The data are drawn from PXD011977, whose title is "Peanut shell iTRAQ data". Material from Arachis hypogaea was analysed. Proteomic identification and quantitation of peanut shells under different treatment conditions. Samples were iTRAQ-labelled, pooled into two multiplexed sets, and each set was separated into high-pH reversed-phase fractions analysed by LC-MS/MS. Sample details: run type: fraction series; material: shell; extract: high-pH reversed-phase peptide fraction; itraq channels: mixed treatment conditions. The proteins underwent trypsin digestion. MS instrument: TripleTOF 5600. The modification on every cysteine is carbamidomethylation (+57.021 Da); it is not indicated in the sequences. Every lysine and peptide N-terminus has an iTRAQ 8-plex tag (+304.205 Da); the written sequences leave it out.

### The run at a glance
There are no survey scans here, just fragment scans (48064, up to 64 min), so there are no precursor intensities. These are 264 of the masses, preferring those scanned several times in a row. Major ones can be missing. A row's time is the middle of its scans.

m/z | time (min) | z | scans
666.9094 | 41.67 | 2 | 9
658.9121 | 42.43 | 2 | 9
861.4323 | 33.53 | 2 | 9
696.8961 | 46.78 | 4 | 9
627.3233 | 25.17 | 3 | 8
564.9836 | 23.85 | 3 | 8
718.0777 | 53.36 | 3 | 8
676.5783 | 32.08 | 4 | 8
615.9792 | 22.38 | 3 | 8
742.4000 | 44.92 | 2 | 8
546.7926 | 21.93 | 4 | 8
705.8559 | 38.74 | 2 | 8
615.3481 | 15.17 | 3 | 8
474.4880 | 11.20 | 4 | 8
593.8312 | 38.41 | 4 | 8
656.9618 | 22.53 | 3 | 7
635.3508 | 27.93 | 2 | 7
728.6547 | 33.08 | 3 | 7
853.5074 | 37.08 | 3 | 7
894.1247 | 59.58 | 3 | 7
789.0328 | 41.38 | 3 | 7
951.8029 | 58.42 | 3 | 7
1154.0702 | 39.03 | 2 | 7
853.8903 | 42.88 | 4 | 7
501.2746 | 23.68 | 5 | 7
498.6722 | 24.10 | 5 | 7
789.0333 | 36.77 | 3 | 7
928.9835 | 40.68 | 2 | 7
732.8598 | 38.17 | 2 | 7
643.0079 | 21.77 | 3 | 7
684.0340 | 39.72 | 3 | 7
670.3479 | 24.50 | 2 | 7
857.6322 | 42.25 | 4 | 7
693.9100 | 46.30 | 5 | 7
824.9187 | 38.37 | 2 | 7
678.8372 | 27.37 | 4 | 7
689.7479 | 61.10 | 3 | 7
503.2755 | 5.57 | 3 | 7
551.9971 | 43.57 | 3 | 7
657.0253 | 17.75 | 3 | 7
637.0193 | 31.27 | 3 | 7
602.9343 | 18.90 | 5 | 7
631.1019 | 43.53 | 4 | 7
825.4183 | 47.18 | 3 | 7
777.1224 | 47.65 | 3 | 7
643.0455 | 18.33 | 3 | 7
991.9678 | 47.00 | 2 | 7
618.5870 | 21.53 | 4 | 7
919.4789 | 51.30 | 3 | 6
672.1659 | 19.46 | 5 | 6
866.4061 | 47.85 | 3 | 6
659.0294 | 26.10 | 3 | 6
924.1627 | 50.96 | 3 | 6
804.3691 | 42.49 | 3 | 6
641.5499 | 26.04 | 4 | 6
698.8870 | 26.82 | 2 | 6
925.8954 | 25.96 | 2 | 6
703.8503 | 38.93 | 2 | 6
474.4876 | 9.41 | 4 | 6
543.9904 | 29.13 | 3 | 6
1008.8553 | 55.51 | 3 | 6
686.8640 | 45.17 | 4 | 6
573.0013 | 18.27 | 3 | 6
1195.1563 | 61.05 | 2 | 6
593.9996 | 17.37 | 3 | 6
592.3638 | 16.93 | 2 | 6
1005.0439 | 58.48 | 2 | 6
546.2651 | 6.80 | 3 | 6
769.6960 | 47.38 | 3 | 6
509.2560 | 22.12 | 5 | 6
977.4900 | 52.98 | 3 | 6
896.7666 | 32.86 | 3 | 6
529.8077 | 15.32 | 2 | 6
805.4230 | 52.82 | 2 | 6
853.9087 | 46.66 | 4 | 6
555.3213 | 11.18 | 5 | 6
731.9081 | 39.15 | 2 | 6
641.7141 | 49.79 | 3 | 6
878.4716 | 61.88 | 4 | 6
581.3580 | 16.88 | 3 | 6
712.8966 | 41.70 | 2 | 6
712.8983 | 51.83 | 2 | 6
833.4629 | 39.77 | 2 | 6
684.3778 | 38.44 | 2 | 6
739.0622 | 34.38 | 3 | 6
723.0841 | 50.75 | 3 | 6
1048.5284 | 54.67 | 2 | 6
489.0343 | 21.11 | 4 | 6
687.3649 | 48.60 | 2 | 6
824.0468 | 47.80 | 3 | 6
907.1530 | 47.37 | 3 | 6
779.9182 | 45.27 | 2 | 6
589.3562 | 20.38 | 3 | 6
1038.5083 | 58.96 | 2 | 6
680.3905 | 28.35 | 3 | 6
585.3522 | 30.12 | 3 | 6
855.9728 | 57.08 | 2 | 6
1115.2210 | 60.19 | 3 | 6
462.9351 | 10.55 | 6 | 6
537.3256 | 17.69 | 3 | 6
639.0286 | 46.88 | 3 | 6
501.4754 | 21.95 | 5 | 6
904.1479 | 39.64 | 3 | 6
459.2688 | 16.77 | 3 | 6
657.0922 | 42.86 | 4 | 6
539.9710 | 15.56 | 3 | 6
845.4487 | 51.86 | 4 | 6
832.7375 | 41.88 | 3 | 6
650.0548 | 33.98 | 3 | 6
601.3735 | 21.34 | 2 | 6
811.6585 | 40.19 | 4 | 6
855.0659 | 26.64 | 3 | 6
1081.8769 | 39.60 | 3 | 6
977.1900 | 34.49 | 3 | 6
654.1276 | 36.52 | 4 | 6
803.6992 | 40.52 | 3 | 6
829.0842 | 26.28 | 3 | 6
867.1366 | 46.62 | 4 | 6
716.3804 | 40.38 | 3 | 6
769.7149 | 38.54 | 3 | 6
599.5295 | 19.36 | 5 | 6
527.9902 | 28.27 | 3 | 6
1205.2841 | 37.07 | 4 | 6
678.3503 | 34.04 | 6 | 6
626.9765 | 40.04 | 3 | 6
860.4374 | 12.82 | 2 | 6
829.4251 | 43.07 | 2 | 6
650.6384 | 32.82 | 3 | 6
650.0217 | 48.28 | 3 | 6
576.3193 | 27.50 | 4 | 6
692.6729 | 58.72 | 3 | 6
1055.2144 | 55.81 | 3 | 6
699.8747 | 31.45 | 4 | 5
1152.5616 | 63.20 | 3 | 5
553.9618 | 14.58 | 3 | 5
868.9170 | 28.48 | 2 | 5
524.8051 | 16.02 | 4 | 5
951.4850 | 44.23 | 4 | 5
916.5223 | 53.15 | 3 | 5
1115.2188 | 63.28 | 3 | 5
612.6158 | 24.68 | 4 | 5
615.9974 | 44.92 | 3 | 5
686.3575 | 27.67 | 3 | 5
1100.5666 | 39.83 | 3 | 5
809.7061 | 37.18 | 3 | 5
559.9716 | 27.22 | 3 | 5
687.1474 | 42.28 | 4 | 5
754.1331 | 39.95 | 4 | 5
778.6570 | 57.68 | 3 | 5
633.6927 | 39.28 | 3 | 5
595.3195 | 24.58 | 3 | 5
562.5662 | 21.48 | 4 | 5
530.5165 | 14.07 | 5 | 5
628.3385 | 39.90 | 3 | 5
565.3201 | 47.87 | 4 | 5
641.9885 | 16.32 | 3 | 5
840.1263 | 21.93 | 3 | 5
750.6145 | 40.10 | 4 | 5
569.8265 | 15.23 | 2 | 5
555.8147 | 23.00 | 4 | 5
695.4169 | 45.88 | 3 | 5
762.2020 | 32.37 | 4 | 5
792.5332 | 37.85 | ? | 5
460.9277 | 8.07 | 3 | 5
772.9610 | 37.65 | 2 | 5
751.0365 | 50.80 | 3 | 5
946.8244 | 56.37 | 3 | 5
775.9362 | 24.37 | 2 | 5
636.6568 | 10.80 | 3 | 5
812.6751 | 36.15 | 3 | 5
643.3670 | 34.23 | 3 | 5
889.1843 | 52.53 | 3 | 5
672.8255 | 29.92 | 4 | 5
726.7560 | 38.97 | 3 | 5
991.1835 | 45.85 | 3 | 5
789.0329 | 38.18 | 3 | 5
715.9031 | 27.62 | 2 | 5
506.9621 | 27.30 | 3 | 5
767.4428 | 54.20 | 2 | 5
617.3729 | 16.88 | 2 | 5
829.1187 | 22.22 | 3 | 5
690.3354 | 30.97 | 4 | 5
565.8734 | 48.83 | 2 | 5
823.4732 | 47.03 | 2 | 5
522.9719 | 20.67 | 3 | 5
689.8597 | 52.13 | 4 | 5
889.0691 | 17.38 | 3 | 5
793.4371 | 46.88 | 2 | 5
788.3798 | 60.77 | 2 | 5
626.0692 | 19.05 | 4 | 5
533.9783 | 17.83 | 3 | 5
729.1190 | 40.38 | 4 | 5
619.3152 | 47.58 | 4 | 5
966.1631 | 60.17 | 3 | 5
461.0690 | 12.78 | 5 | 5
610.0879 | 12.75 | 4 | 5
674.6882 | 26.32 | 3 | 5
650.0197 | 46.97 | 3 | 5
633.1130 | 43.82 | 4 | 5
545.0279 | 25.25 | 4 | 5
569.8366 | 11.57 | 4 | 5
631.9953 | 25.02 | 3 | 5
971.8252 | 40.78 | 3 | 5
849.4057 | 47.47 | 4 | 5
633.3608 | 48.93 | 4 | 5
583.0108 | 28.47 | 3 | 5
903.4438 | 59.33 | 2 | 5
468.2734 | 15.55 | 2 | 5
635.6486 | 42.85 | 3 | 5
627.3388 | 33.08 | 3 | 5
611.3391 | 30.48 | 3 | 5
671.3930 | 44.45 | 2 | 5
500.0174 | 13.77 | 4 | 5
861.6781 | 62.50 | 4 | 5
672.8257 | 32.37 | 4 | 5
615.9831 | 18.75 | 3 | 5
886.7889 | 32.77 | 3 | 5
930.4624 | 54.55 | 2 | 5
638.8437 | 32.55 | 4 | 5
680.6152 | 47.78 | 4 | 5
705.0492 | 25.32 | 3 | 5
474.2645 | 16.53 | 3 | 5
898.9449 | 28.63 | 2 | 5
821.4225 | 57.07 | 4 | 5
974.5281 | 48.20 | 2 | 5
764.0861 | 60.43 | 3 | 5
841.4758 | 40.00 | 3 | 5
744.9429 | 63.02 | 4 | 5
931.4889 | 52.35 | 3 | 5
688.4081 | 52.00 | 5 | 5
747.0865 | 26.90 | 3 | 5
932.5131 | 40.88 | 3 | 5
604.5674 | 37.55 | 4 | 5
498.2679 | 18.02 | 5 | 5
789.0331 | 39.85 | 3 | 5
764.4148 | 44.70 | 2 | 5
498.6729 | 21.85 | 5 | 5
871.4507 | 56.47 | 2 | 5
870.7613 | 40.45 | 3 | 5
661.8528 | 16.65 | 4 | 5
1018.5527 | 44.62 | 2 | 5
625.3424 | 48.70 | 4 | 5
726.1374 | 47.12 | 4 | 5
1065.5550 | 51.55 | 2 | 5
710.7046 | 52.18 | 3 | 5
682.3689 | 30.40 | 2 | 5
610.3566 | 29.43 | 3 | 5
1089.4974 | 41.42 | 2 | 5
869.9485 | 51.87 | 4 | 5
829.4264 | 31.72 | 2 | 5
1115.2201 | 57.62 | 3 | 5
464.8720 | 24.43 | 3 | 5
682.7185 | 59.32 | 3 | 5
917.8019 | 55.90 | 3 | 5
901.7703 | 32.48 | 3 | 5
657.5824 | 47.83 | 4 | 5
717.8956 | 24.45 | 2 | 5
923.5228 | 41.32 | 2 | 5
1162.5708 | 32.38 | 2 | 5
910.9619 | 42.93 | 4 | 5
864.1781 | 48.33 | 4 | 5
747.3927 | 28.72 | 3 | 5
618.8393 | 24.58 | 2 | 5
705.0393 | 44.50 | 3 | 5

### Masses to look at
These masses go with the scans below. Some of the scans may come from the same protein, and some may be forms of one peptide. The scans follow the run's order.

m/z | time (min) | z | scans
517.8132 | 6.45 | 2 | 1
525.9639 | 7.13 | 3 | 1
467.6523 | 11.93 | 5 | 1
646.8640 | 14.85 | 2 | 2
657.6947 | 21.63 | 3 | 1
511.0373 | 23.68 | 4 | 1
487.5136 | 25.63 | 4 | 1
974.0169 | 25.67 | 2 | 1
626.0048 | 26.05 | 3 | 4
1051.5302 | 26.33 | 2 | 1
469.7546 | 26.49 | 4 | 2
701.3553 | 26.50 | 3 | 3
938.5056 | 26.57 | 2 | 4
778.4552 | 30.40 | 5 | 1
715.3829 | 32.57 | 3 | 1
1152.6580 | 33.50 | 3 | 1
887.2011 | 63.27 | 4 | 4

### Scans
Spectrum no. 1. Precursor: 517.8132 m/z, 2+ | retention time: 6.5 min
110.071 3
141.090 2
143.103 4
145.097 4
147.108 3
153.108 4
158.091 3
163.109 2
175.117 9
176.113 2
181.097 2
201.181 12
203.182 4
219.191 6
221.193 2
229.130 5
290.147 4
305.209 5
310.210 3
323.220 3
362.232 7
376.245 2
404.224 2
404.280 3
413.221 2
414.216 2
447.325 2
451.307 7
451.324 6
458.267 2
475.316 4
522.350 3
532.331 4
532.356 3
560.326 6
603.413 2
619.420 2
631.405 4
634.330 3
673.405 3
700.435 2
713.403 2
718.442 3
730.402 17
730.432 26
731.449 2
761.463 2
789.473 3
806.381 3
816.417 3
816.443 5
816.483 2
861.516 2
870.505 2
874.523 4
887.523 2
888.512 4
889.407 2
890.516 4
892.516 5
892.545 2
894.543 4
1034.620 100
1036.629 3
Likeliest peptide: GLGVSAAR, almost certain
Peak identities: [(158.091, "y1-NH3"), (175.117, "y1"), (229.130, "y2-NH3"), (305.209, "cleaved tag"), (362.232, "b1"), (404.224, "y4"), (447.325, "a2"), (475.316, "b2"), (532.331, "b3"), (560.326, "y6"), (603.413, "a4"), (631.405, "b4"), (673.405, "y7"), (700.435, "b5-H2O"), (718.442, "b5"), (789.473, "b6"), (1034.620, "parent")]

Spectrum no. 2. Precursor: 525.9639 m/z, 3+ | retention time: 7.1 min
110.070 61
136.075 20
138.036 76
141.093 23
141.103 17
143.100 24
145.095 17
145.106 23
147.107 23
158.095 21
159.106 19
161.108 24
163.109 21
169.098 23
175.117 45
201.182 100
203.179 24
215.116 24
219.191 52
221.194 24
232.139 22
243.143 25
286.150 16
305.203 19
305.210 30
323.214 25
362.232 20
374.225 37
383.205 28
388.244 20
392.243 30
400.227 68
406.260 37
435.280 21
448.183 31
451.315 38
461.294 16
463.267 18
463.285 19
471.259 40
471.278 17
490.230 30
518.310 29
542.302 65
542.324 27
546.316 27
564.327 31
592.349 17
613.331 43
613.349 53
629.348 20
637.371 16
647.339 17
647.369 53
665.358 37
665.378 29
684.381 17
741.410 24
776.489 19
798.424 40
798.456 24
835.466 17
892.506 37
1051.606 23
Likeliest peptide: SATTIGGAAAAPAGR, almost certain
Peak identities: [(158.095, "y1-NH3"), (175.117, "y1"), (215.116, "y2-NH3"), (232.139, "y2"), (286.150, "y3-NH3"), (305.210, "cleaved tag"), (383.205, "y4-NH3"), (392.243, "b1"), (400.227, "y4"), (435.280, "a2"), (463.285, "b2"), (471.259, "y5"), (542.302, "y6"), (546.316, "b3-H2O"), (564.327, "b3"), (613.349, "y7"), (647.369, "b4-H2O"), (665.378, "b4"), (684.381, "y8"), (741.410, "y9"), (798.424, "y10"), (835.466, "b6"), (892.506, "b7")]

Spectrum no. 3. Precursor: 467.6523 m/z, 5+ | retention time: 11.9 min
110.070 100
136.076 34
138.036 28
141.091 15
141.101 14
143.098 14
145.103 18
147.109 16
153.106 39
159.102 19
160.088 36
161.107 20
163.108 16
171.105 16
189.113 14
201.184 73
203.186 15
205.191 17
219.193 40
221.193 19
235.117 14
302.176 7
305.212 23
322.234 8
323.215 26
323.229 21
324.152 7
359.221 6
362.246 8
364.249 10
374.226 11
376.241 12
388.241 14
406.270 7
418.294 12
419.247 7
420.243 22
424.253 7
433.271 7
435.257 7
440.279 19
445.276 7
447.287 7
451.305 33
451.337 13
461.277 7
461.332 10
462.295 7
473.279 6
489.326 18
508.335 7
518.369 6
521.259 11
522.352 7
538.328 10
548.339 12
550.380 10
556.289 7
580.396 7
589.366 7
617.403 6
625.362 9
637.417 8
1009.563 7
Likeliest peptide: no confident match

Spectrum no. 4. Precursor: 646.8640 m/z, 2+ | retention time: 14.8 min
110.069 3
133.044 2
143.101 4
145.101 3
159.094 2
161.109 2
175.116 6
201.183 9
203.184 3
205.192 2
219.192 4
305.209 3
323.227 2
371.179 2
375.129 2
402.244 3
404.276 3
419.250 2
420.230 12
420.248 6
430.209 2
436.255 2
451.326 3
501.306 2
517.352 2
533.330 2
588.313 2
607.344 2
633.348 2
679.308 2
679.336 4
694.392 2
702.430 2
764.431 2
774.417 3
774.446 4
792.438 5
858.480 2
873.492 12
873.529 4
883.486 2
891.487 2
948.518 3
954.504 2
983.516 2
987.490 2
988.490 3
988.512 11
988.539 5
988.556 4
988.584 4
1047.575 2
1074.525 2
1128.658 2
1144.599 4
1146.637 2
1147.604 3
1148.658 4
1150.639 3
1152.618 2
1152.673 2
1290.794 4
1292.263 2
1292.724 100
Likeliest peptide: DVCIVGVAR, highly likely
Peak identities: [(133.044, "Imm-C(cam)"), (175.116, "y1"), (305.209, "cleaved tag"), (402.244, "y4"), (420.230, "b1"), (501.306, "y5"), (679.336, "b3"), (774.417, "y7"), (792.438, "b4"), (873.492, "y8"), (891.487, "b5"), (948.518, "b6"), (1047.575, "b7"), (1292.724, "parent")]

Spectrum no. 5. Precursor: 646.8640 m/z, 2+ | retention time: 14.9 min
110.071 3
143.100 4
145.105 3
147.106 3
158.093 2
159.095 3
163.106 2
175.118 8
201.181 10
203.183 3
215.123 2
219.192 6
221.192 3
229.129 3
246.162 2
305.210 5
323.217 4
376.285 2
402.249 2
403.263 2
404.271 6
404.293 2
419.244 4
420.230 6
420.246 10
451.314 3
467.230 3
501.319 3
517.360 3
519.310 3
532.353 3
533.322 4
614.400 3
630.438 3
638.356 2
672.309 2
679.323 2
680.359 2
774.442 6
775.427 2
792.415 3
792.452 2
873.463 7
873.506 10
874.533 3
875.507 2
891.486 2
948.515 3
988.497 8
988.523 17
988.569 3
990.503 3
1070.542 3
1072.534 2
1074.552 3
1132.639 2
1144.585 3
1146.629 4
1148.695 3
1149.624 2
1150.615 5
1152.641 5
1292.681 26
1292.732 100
Same precursor as scan 4 and at about the same time. The peaks in common include scan 4's b5, b6, y1, y4 and y8.
Likeliest peptide: DVCIVGVAR, almost certain
Peak identities: [(158.093, "y1-NH3"), (175.118, "y1"), (229.129, "y2-NH3"), (402.249, "y4"), (420.246, "b1"), (501.319, "y5"), (519.310, "b2"), (614.400, "y6"), (638.356, "parent-NH3++"), (774.442, "y7"), (792.415, "b4"), (873.463, "b5-H2O"), (873.506, "y8"), (891.486, "b5"), (948.515, "b6"), (1292.732, "parent")]

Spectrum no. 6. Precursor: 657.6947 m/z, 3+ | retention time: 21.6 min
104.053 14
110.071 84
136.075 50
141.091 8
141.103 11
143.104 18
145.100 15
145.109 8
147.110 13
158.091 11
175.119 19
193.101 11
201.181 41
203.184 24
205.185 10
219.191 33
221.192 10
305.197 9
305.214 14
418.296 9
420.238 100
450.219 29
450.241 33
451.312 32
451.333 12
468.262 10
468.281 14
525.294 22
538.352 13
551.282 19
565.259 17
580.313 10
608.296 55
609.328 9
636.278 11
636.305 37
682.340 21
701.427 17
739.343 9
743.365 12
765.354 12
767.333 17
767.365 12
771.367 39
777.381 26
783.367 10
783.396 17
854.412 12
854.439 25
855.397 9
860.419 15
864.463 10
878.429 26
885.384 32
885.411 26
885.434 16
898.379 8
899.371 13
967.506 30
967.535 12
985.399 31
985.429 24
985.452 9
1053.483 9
Likeliest peptide: YGHDTIIDGMIK, highly likely
Peak identities: [(104.053, "Imm-M"), (110.071, "Imm-H"), (136.075, "Imm-Y"), (305.214, "cleaved tag"), (451.312, "y1"), (468.281, "b1"), (525.294, "b2"), (777.381, "b4"), (860.419, "b5-H2O"), (878.429, "b5")]
Likely co-fragmented peptide: DMGYNVSMMADSTSR/3 at m/z 656.96, with y1 175.119, b2 551.282, y5 565.259, b3 608.296, y7 767.333, b4 771.367, b5 885.411, y8 898.379, y9 985.399

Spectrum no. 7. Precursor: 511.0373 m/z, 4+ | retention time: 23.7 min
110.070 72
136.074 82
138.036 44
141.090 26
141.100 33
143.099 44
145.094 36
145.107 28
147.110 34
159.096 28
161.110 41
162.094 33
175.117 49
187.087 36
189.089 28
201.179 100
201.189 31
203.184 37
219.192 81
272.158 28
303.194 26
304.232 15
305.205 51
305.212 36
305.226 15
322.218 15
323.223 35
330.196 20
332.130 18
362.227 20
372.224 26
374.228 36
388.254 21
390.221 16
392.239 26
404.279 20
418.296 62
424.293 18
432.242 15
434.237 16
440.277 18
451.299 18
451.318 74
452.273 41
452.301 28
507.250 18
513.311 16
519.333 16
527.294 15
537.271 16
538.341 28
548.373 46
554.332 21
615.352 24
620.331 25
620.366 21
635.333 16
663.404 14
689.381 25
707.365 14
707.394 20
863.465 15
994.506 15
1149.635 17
Likeliest peptide: LSDSVSGLTN[Deamidated]VDPK, more likely than not
Peak identities: [(305.212, "cleaved tag"), (418.296, "b1"), (451.318, "y1"), (548.373, "y2"), (620.366, "b3"), (663.404, "y3"), (689.381, "b4-H2O"), (707.394, "b4")]

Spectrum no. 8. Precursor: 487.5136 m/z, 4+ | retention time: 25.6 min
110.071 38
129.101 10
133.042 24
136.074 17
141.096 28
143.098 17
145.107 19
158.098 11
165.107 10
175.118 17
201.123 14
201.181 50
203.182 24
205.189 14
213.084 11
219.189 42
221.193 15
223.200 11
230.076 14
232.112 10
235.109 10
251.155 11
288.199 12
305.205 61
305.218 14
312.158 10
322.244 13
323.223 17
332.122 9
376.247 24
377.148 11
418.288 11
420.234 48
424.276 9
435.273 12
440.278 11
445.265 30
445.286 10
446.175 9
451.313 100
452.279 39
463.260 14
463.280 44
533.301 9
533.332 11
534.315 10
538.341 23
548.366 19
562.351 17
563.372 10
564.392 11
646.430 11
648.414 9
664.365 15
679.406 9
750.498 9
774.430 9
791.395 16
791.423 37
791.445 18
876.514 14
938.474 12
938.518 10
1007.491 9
Likeliest peptide: ASVNDFCVADLK, almost certain
Peak identities: [(133.042, "Imm-C(cam)"), (376.247, "b1"), (445.265, "b2-H2O"), (451.313, "y1"), (463.280, "b2"), (562.351, "b3"), (564.392, "y2"), (791.423, "b5"), (938.474, "b6")]

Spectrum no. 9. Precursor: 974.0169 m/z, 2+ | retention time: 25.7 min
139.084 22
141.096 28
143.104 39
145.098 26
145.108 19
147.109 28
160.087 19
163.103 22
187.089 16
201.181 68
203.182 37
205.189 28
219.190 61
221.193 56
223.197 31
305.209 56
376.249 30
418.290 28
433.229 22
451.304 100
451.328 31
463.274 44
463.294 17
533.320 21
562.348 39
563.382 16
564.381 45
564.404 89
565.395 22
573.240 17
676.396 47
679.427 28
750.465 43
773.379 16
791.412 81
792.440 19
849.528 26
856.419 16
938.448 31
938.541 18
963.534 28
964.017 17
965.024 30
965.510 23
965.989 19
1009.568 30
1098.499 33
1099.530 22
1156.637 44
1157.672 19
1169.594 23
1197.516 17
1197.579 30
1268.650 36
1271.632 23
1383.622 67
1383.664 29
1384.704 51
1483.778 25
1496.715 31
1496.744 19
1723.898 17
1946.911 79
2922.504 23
The same neutral mass as scan 8, at another charge and at about the same time. The peaks in common include that scan's b1, b2, b3, b5 and y2.
Likeliest peptide: ASVNDFCVADLK, almost certain
Peak identities: [(376.249, "b1"), (463.274, "b2"), (562.348, "b3"), (564.404, "y2"), (676.396, "b4"), (679.427, "y3"), (750.465, "y4"), (791.412, "b5"), (849.528, "y5"), (965.024, "parent-H2O++"), (965.510, "parent-NH3++"), (1009.568, "y6"), (1098.499, "b7"), (1156.637, "y7"), (1169.594, "a8"), (1197.579, "b8"), (1383.664, "b10"), (1496.744, "b11")]

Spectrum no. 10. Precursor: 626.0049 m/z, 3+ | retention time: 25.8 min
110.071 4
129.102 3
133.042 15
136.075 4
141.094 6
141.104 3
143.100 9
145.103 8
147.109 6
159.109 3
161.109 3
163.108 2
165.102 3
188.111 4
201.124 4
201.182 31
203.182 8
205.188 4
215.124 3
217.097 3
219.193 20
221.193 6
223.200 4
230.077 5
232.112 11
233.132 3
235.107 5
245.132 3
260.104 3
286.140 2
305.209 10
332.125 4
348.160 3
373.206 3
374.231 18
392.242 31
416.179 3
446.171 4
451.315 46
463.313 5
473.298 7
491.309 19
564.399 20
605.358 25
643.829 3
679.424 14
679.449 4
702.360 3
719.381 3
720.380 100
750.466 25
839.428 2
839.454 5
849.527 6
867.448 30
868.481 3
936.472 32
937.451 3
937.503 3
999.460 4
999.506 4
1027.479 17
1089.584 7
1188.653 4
Compared with scan 9, this peptide measures about 71.03 Da lighter. Recurring here: scan 9's y2, y3, y4 and y5. Moved by the same mass: scan 9's b2 to 392.242 (b1 here), b3 to 491.309 (b2 here), b4 to 605.358 (b3 here), b5 to 720.380 (b4 here), b7 to 1027.479 (b6 here).
Likeliest peptide: SVNDFCVADLK, almost certain
Peak identities: [(133.042, "Imm-C(cam)"), (230.077, "internal ND"), (232.112, "internal CV-CO"), (260.104, "internal CV"), (286.140, "internal VAD"), (305.209, "cleaved tag"), (392.242, "b1"), (446.171, "internal CVAD"), (451.315, "y1"), (463.313, "a2"), (473.298, "b2-H2O"), (491.309, "b2"), (564.399, "y2"), (605.358, "b3"), (679.424, "y3"), (702.360, "b4-H2O"), (720.380, "b4"), (750.466, "y4"), (839.454, "a5"), (849.527, "y5"), (867.448, "b5"), (1027.479, "b6")]

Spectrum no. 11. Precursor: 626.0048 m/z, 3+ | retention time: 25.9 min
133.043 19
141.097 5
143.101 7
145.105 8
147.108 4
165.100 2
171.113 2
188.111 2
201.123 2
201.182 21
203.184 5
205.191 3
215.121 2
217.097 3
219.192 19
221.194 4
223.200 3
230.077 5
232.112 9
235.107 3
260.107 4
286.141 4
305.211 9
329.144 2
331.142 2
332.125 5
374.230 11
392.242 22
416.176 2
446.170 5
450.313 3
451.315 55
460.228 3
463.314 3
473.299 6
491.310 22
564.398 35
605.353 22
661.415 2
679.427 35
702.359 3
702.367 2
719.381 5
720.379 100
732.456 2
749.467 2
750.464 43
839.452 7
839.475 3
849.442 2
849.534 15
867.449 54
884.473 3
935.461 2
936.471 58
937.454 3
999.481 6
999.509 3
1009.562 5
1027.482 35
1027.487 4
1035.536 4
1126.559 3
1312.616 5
The same precursor as scan 10 and at about the same time. Recurring here: scan 10's b4, b5, b6, y1, y2, y3, y4 and y5.
Likeliest peptide: SVNDFCVADLK, almost certain
Peak identities: [(133.043, "Imm-C(cam)"), (171.113, "internal VA"), (230.077, "internal ND"), (232.112, "internal CV-CO"), (260.107, "internal CV"), (286.141, "internal VAD"), (305.211, "cleaved tag"), (329.144, "internal VND"), (331.142, "internal CVA"), (392.242, "b1"), (446.170, "internal CVAD"), (451.315, "y1"), (463.314, "a2"), (473.299, "b2-H2O"), (491.310, "b2"), (564.398, "y2"), (605.353, "b3"), (661.415, "y3-H2O"), (679.427, "y3"), (702.367, "b4-H2O"), (720.379, "b4"), (732.456, "y4-H2O"), (750.464, "y4"), (839.452, "a5"), (849.442, "b5-H2O"), (849.534, "y5"), (867.449, "b5"), (999.481, "a6"), (1009.562, "y6"), (1027.482, "b6"), (1126.559, "b7"), (1312.616, "b9")]

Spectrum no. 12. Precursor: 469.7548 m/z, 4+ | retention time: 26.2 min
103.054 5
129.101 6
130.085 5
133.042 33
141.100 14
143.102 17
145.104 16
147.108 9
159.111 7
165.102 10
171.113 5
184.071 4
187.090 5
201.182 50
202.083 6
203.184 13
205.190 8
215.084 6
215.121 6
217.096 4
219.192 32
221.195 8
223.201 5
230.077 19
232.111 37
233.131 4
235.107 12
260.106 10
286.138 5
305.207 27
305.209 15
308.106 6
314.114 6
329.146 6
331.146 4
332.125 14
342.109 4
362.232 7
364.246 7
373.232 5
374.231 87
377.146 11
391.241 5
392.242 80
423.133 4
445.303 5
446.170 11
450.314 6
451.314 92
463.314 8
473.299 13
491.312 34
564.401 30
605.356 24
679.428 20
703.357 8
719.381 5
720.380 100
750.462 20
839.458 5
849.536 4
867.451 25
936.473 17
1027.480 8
Same neutral mass as scan 11, at another charge and at about the same time. The peaks in common include that scan's b4, b5, b6, y1, y2, y3, y4 and y5.
Likeliest peptide: SVNDFCVADLK, almost certain
Peak identities: [(133.042, "Imm-C(cam)"), (171.113, "internal VA"), (202.083, "internal ND-CO"), (230.077, "internal ND"), (232.111, "internal CV-CO"), (260.106, "internal CV"), (286.138, "internal VAD"), (308.106, "internal FC"), (329.146, "internal VND"), (364.246, "a1"), (377.146, "internal NDF"), (392.242, "b1"), (423.133, "internal DFC"), (446.170, "internal CVAD"), (451.314, "y1"), (463.314, "a2"), (473.299, "b2-H2O"), (491.312, "b2"), (564.401, "y2"), (605.356, "b3"), (679.428, "y3"), (703.357, "b4-NH3"), (720.380, "b4"), (750.462, "y4"), (839.458, "a5"), (849.536, "y5"), (867.451, "b5"), (1027.480, "b6")]

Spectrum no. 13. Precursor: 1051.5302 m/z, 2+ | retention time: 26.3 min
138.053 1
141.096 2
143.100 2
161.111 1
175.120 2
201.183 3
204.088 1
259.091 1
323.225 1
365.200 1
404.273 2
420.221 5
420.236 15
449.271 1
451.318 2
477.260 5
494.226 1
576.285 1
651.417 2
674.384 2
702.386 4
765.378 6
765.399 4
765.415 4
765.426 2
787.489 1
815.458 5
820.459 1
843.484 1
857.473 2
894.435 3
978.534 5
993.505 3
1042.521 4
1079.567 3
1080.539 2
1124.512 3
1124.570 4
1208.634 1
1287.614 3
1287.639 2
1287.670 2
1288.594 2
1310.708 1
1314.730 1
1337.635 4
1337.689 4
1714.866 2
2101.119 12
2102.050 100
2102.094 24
Likeliest peptide: DGPQLYMVEPSGVSYR, almost certain
Peak identities: [(175.120, "y1"), (420.236, "b1"), (449.271, "a2"), (477.260, "b2"), (674.384, "a4"), (702.386, "b4"), (765.399, "y7"), (815.458, "b5"), (894.435, "y8"), (978.534, "b6"), (993.505, "y9"), (1042.521, "parent-H2O++"), (1208.634, "b8"), (1287.614, "y11"), (1337.689, "b9")]

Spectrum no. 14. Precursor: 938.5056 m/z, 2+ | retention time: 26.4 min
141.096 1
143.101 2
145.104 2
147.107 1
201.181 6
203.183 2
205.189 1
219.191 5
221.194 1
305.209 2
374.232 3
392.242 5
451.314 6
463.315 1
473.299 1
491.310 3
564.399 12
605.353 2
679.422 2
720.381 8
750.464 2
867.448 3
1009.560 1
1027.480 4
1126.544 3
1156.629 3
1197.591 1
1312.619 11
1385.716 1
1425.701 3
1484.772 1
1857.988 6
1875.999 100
The same neutral mass as scan 10, in a different charge state. Recurring here: that scan's b3, b4, b5, b6, y1, y2, y3 and y4.
Likeliest peptide: SVNDFCVADLK, almost certain
Peak identities: [(305.209, "cleaved tag"), (392.242, "b1"), (451.314, "y1"), (463.315, "a2"), (473.299, "b2-H2O"), (491.310, "b2"), (564.399, "y2"), (605.353, "b3"), (679.422, "y3"), (720.381, "b4"), (750.464, "y4"), (867.448, "b5"), (1009.560, "y6"), (1027.480, "b6"), (1126.544, "b7"), (1156.629, "y7"), (1197.591, "b8"), (1312.619, "b9"), (1385.716, "y9"), (1425.701, "b10"), (1484.772, "y10"), (1875.999, "parent")]

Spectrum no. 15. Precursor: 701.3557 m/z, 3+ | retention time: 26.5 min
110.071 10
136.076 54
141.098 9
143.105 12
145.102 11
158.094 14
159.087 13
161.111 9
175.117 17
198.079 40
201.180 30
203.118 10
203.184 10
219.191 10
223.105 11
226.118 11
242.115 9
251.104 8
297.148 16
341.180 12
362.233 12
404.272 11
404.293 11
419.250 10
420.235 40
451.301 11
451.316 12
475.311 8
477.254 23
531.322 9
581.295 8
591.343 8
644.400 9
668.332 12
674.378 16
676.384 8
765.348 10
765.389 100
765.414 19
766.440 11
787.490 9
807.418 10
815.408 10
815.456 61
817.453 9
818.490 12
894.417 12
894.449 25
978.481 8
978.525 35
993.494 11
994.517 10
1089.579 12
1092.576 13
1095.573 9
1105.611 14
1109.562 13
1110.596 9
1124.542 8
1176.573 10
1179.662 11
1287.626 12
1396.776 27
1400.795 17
Same neutral mass as scan 13, in a different charge state and at about the same time. Shared peaks include that scan's b2, b5, b6, y1, y7, y8, y9 and y11.
Likeliest peptide: DGPQLYMVEPSGVSYR, almost certain
Peak identities: [(136.076, "Imm-Y"), (158.094, "y1-NH3"), (175.117, "y1"), (226.118, "internal PQ"), (341.180, "internal PSGV"), (420.235, "b1"), (477.254, "b2"), (581.295, "y5"), (668.332, "y6"), (765.389, "y7"), (815.456, "b5"), (894.417, "y8"), (978.525, "b6"), (993.494, "y9"), (1109.562, "b7"), (1124.542, "y10"), (1287.626, "y11")]

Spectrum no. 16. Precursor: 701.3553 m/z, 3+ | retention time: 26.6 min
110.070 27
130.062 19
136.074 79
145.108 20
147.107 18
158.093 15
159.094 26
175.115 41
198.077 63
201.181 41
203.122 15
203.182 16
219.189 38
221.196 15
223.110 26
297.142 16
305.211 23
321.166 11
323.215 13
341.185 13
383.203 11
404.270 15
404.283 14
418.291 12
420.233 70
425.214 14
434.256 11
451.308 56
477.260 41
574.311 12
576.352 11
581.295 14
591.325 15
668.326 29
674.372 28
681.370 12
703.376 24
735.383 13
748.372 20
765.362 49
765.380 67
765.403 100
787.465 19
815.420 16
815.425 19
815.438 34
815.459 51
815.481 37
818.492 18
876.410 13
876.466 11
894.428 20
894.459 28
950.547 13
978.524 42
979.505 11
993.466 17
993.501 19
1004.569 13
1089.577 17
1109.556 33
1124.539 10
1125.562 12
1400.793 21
The same precursor as scan 15 and at about the same time. Recurring here: scan 15's b6, b7, y5, y6, y7, y8, y9 and y10.
Likeliest peptide: DGPQLYMVEPSGVSYR, almost certain
Peak identities: [(136.074, "Imm-Y"), (158.093, "y1-NH3"), (305.211, "cleaved tag"), (383.203, "y7++"), (420.233, "b1"), (425.214, "y3"), (477.260, "b2"), (574.311, "b3"), (581.295, "y5"), (668.326, "y6"), (748.372, "y7-NH3"), (765.380, "y7"), (787.465, "a5"), (815.459, "b5"), (876.410, "y8-H2O"), (894.428, "y8"), (978.524, "b6"), (993.501, "y9"), (1109.556, "b7"), (1124.539, "y10")]

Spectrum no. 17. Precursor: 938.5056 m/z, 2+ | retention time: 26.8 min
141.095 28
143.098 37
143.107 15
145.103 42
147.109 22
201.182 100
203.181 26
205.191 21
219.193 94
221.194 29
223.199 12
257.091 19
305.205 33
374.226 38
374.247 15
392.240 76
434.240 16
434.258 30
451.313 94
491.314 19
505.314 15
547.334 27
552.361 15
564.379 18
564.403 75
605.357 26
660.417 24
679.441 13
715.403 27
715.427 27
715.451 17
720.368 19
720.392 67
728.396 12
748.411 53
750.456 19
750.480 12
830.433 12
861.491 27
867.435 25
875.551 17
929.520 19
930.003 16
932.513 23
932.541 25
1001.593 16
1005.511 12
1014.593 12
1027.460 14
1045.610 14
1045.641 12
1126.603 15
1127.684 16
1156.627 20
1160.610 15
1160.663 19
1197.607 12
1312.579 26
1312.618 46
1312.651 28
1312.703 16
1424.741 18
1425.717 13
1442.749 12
The same precursor as scan 14 and at about the same time. Shared peaks include scan 14's b5, b8, b9, b10, y1, y2, y4 and y7.
Likeliest peptide: SVNDFCVADLK, almost certain
Peak identities: [(392.240, "b1"), (451.313, "y1"), (491.314, "b2"), (564.403, "y2"), (605.357, "b3"), (679.441, "y3"), (720.392, "b4"), (750.456, "y4"), (867.435, "b5"), (929.520, "parent-H2O++"), (930.003, "parent-NH3++"), (1156.627, "y7"), (1197.607, "b8"), (1312.618, "b9"), (1425.717, "b10")]

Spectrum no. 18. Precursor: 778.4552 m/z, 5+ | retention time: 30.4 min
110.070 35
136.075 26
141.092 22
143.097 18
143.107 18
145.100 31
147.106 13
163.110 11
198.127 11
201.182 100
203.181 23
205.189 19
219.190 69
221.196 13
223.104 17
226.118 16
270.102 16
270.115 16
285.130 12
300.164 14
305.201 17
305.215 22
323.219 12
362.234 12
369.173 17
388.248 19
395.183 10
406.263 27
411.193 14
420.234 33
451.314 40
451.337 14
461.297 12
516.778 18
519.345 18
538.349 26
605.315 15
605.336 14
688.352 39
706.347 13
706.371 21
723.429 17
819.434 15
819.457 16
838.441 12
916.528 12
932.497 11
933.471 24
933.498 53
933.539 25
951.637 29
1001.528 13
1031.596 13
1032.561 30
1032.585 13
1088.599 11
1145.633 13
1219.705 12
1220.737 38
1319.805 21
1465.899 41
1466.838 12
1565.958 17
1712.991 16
Likeliest peptide: TLKPGDVFVFPQGQLHFQVNSGKK, highly likely
Peak identities: [(110.070, "Imm-H"), (406.263, "b1"), (451.314, "y1"), (519.345, "b2"), (916.528, "b19+++"), (951.637, "b3"), (1031.596, "y13-NH3++"), (1088.599, "y14++"), (1220.737, "b6"), (1319.805, "b7"), (1565.958, "b9"), (1712.991, "b10")]

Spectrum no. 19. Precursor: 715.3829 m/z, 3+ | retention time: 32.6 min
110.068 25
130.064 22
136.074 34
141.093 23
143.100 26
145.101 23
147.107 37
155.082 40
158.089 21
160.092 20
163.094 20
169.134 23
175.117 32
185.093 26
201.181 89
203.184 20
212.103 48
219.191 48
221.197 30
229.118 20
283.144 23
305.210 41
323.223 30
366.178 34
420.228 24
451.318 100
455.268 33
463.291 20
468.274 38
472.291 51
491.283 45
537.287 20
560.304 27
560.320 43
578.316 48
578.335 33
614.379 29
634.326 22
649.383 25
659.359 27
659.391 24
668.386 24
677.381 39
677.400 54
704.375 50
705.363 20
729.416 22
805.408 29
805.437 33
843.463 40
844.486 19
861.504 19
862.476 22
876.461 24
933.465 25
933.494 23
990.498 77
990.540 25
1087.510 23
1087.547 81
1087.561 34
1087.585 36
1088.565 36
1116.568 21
Likeliest peptide: WSVPSPVPGGATTMPLSR, almost certain
Peak identities: [(175.117, "y1"), (212.103, "internal PGG"), (455.268, "y4-NH3"), (463.291, "a1"), (472.291, "y4"), (491.283, "b1"), (560.320, "b2-H2O"), (578.316, "b2"), (659.391, "b3-H2O"), (677.400, "b3"), (704.375, "y6"), (805.437, "y7"), (843.463, "b5-H2O"), (876.461, "y8"), (933.494, "y9"), (990.498, "y10"), (1087.561, "y11"), (1088.565, "y11 iso1")]

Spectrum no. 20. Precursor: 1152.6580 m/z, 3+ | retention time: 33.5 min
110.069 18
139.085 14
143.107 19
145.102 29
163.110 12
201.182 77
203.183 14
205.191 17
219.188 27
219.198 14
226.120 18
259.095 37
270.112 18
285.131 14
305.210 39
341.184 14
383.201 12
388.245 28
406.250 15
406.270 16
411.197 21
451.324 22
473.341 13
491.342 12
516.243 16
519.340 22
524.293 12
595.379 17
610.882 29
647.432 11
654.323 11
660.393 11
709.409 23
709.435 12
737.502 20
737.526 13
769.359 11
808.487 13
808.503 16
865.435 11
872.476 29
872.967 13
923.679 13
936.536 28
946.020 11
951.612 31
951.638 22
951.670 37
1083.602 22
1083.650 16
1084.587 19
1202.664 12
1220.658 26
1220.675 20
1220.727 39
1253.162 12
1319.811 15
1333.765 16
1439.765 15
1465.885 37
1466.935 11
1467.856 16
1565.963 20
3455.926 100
Compared with scan 18, this peptide measures about 432.29 Da lighter. The peaks in common include scan 18's b2, b3, b6, b7, b9 and y1.
Likeliest peptide: TLKPGDVFVFPQGQLHFQVNSGK, almost certain
Peak identities: [(110.069, "Imm-H"), (411.197, "internal PQGQ"), (451.324, "y1"), (491.342, "a2"), (516.243, "internal PGDVF"), (519.340, "b2"), (595.379, "y3"), (610.882, "b6++"), (709.409, "y4"), (808.487, "y5"), (872.476, "y13++"), (936.536, "y6"), (946.020, "y14++"), (951.638, "b3"), (1083.602, "y7"), (1202.664, "y8-H2O"), (1220.675, "y8"), (1220.727, "b6"), (1253.162, "y20++"), (1319.811, "b7"), (1333.765, "y9"), (1565.963, "b9")]

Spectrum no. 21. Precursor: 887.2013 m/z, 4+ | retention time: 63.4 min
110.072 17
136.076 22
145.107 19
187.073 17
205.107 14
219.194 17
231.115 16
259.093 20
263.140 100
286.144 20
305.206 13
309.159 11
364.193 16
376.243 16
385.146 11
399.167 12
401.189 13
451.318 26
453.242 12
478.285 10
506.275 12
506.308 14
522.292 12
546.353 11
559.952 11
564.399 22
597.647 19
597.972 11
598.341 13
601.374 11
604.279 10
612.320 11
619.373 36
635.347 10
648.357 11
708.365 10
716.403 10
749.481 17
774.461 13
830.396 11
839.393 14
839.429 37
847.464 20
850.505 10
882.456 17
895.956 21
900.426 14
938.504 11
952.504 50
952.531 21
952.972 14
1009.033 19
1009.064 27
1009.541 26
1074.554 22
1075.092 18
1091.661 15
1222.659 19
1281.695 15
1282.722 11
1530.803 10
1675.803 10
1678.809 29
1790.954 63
Likeliest peptide: GGSIPMHTHPGATELLIMVEGEITAGFMTPF, highly likely
Peak identities: [(110.072, "Imm-H"), (263.140, "y2"), (364.193, "y3"), (478.285, "a3"), (559.952, "b14+++"), (597.647, "b15+++"), (619.373, "b4"), (635.347, "b16+++"), (839.429, "b14++"), (847.464, "b6"), (895.956, "b15++"), (952.504, "b16++"), (1009.033, "b17++"), (1009.541, "b17++ iso1"), (1074.554, "b18++"), (1530.803, "b13-H2O")]

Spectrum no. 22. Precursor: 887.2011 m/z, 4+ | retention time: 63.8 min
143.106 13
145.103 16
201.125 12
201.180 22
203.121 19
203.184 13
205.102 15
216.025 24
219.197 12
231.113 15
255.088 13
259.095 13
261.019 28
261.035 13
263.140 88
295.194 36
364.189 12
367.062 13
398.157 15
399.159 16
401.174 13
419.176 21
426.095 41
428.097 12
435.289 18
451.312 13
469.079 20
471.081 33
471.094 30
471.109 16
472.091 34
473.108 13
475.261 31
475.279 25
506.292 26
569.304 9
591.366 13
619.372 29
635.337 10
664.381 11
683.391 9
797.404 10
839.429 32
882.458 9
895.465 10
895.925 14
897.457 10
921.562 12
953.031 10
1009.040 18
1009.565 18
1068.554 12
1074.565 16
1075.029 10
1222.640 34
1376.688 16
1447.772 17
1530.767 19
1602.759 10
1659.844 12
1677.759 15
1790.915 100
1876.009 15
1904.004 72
The same precursor as scan 21 and at about the same time. The peaks in common include scan 21's b4, b14++, b16+++, b17++, b18++, y2 and y3.
Likeliest peptide: GGSIPMHTHPGATELLIMVEGEITAGFMTPF, highly likely
Peak identities: [(263.140, "y2"), (364.189, "y3"), (506.292, "b3"), (619.372, "b4"), (635.337, "b16+++"), (839.429, "b14++"), (1009.040, "b17++"), (1074.565, "b18++"), (1222.640, "b9"), (1376.688, "b11"), (1530.767, "b13-H2O"), (1659.844, "b14-H2O"), (1790.915, "b15"), (1876.009, "a16"), (1904.004, "b16")]

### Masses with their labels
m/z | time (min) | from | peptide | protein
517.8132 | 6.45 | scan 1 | GLGVSAAR | OxOxs
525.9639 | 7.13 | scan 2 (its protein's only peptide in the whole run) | SATTIGGAAAAPAGR | Ubiquitin-like domain-containing protein (A0A445DPL4) (rests on one peptide)
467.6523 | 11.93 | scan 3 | unassigned | -
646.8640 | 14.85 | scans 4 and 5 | DVCIVGVAR | Uncharacterized protein (A0A445EKU2)
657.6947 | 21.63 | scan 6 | YGHDTIIDGMIK | Uncharacterized protein (A0A445EKU2)
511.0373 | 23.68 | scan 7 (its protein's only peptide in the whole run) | LSDSVSGLTN[Deamidated]VDPK (uncertain) | Ubiquitin-like domain-containing protein (A0A445DPL4), if the peptide is right (rests on one peptide)
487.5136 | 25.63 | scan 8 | ASVNDFCVADLK | OxOxs
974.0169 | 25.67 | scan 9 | ASVNDFCVADLK | OxOxs
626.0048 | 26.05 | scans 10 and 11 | SVNDFCVADLK | OxOxs
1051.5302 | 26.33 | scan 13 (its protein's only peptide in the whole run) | DGPQLYMVEPSGVSYR | Proteasome subunit alpha type (A0A445B1X8) (rests on one peptide)
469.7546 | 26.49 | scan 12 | SVNDFCVADLK | OxOxs
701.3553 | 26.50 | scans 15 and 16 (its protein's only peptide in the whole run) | DGPQLYMVEPSGVSYR | Proteasome subunit alpha type (A0A445B1X8) (rests on one peptide)
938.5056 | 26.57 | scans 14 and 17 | SVNDFCVADLK | OxOxs
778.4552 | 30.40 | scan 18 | TLKPGDVFVFPQGQLHFQVNSGKK | OxOxs
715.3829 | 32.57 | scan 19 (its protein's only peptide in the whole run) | WSVPSPVPGGATTMPLSR | Mitochondrial uncoupling protein (A0A444WW58) (rests on one peptide)
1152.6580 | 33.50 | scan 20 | TLKPGDVFVFPQGQLHFQVNSGK | OxOxs
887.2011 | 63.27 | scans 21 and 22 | GGSIPMHTHPGATELLIMVEGEITAGFMTPF | OxOxs

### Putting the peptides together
- Scans 1, 8, 9, 10, 11, 12, 14, 17, 18, 20, 21 and 22: 6 peptides of Germin-like protein (OxOxs, A7LIS5). These scans cover residues 24-35, 87-94, 100-130 and 136-159 of its 220 residues.
- Scans 4, 5 and 6: 2 peptides of Uncharacterized protein (Ahy_A01g000656, A0A445EKU2). These scans cover residues 7-15 and 138-149 of its 435 residues.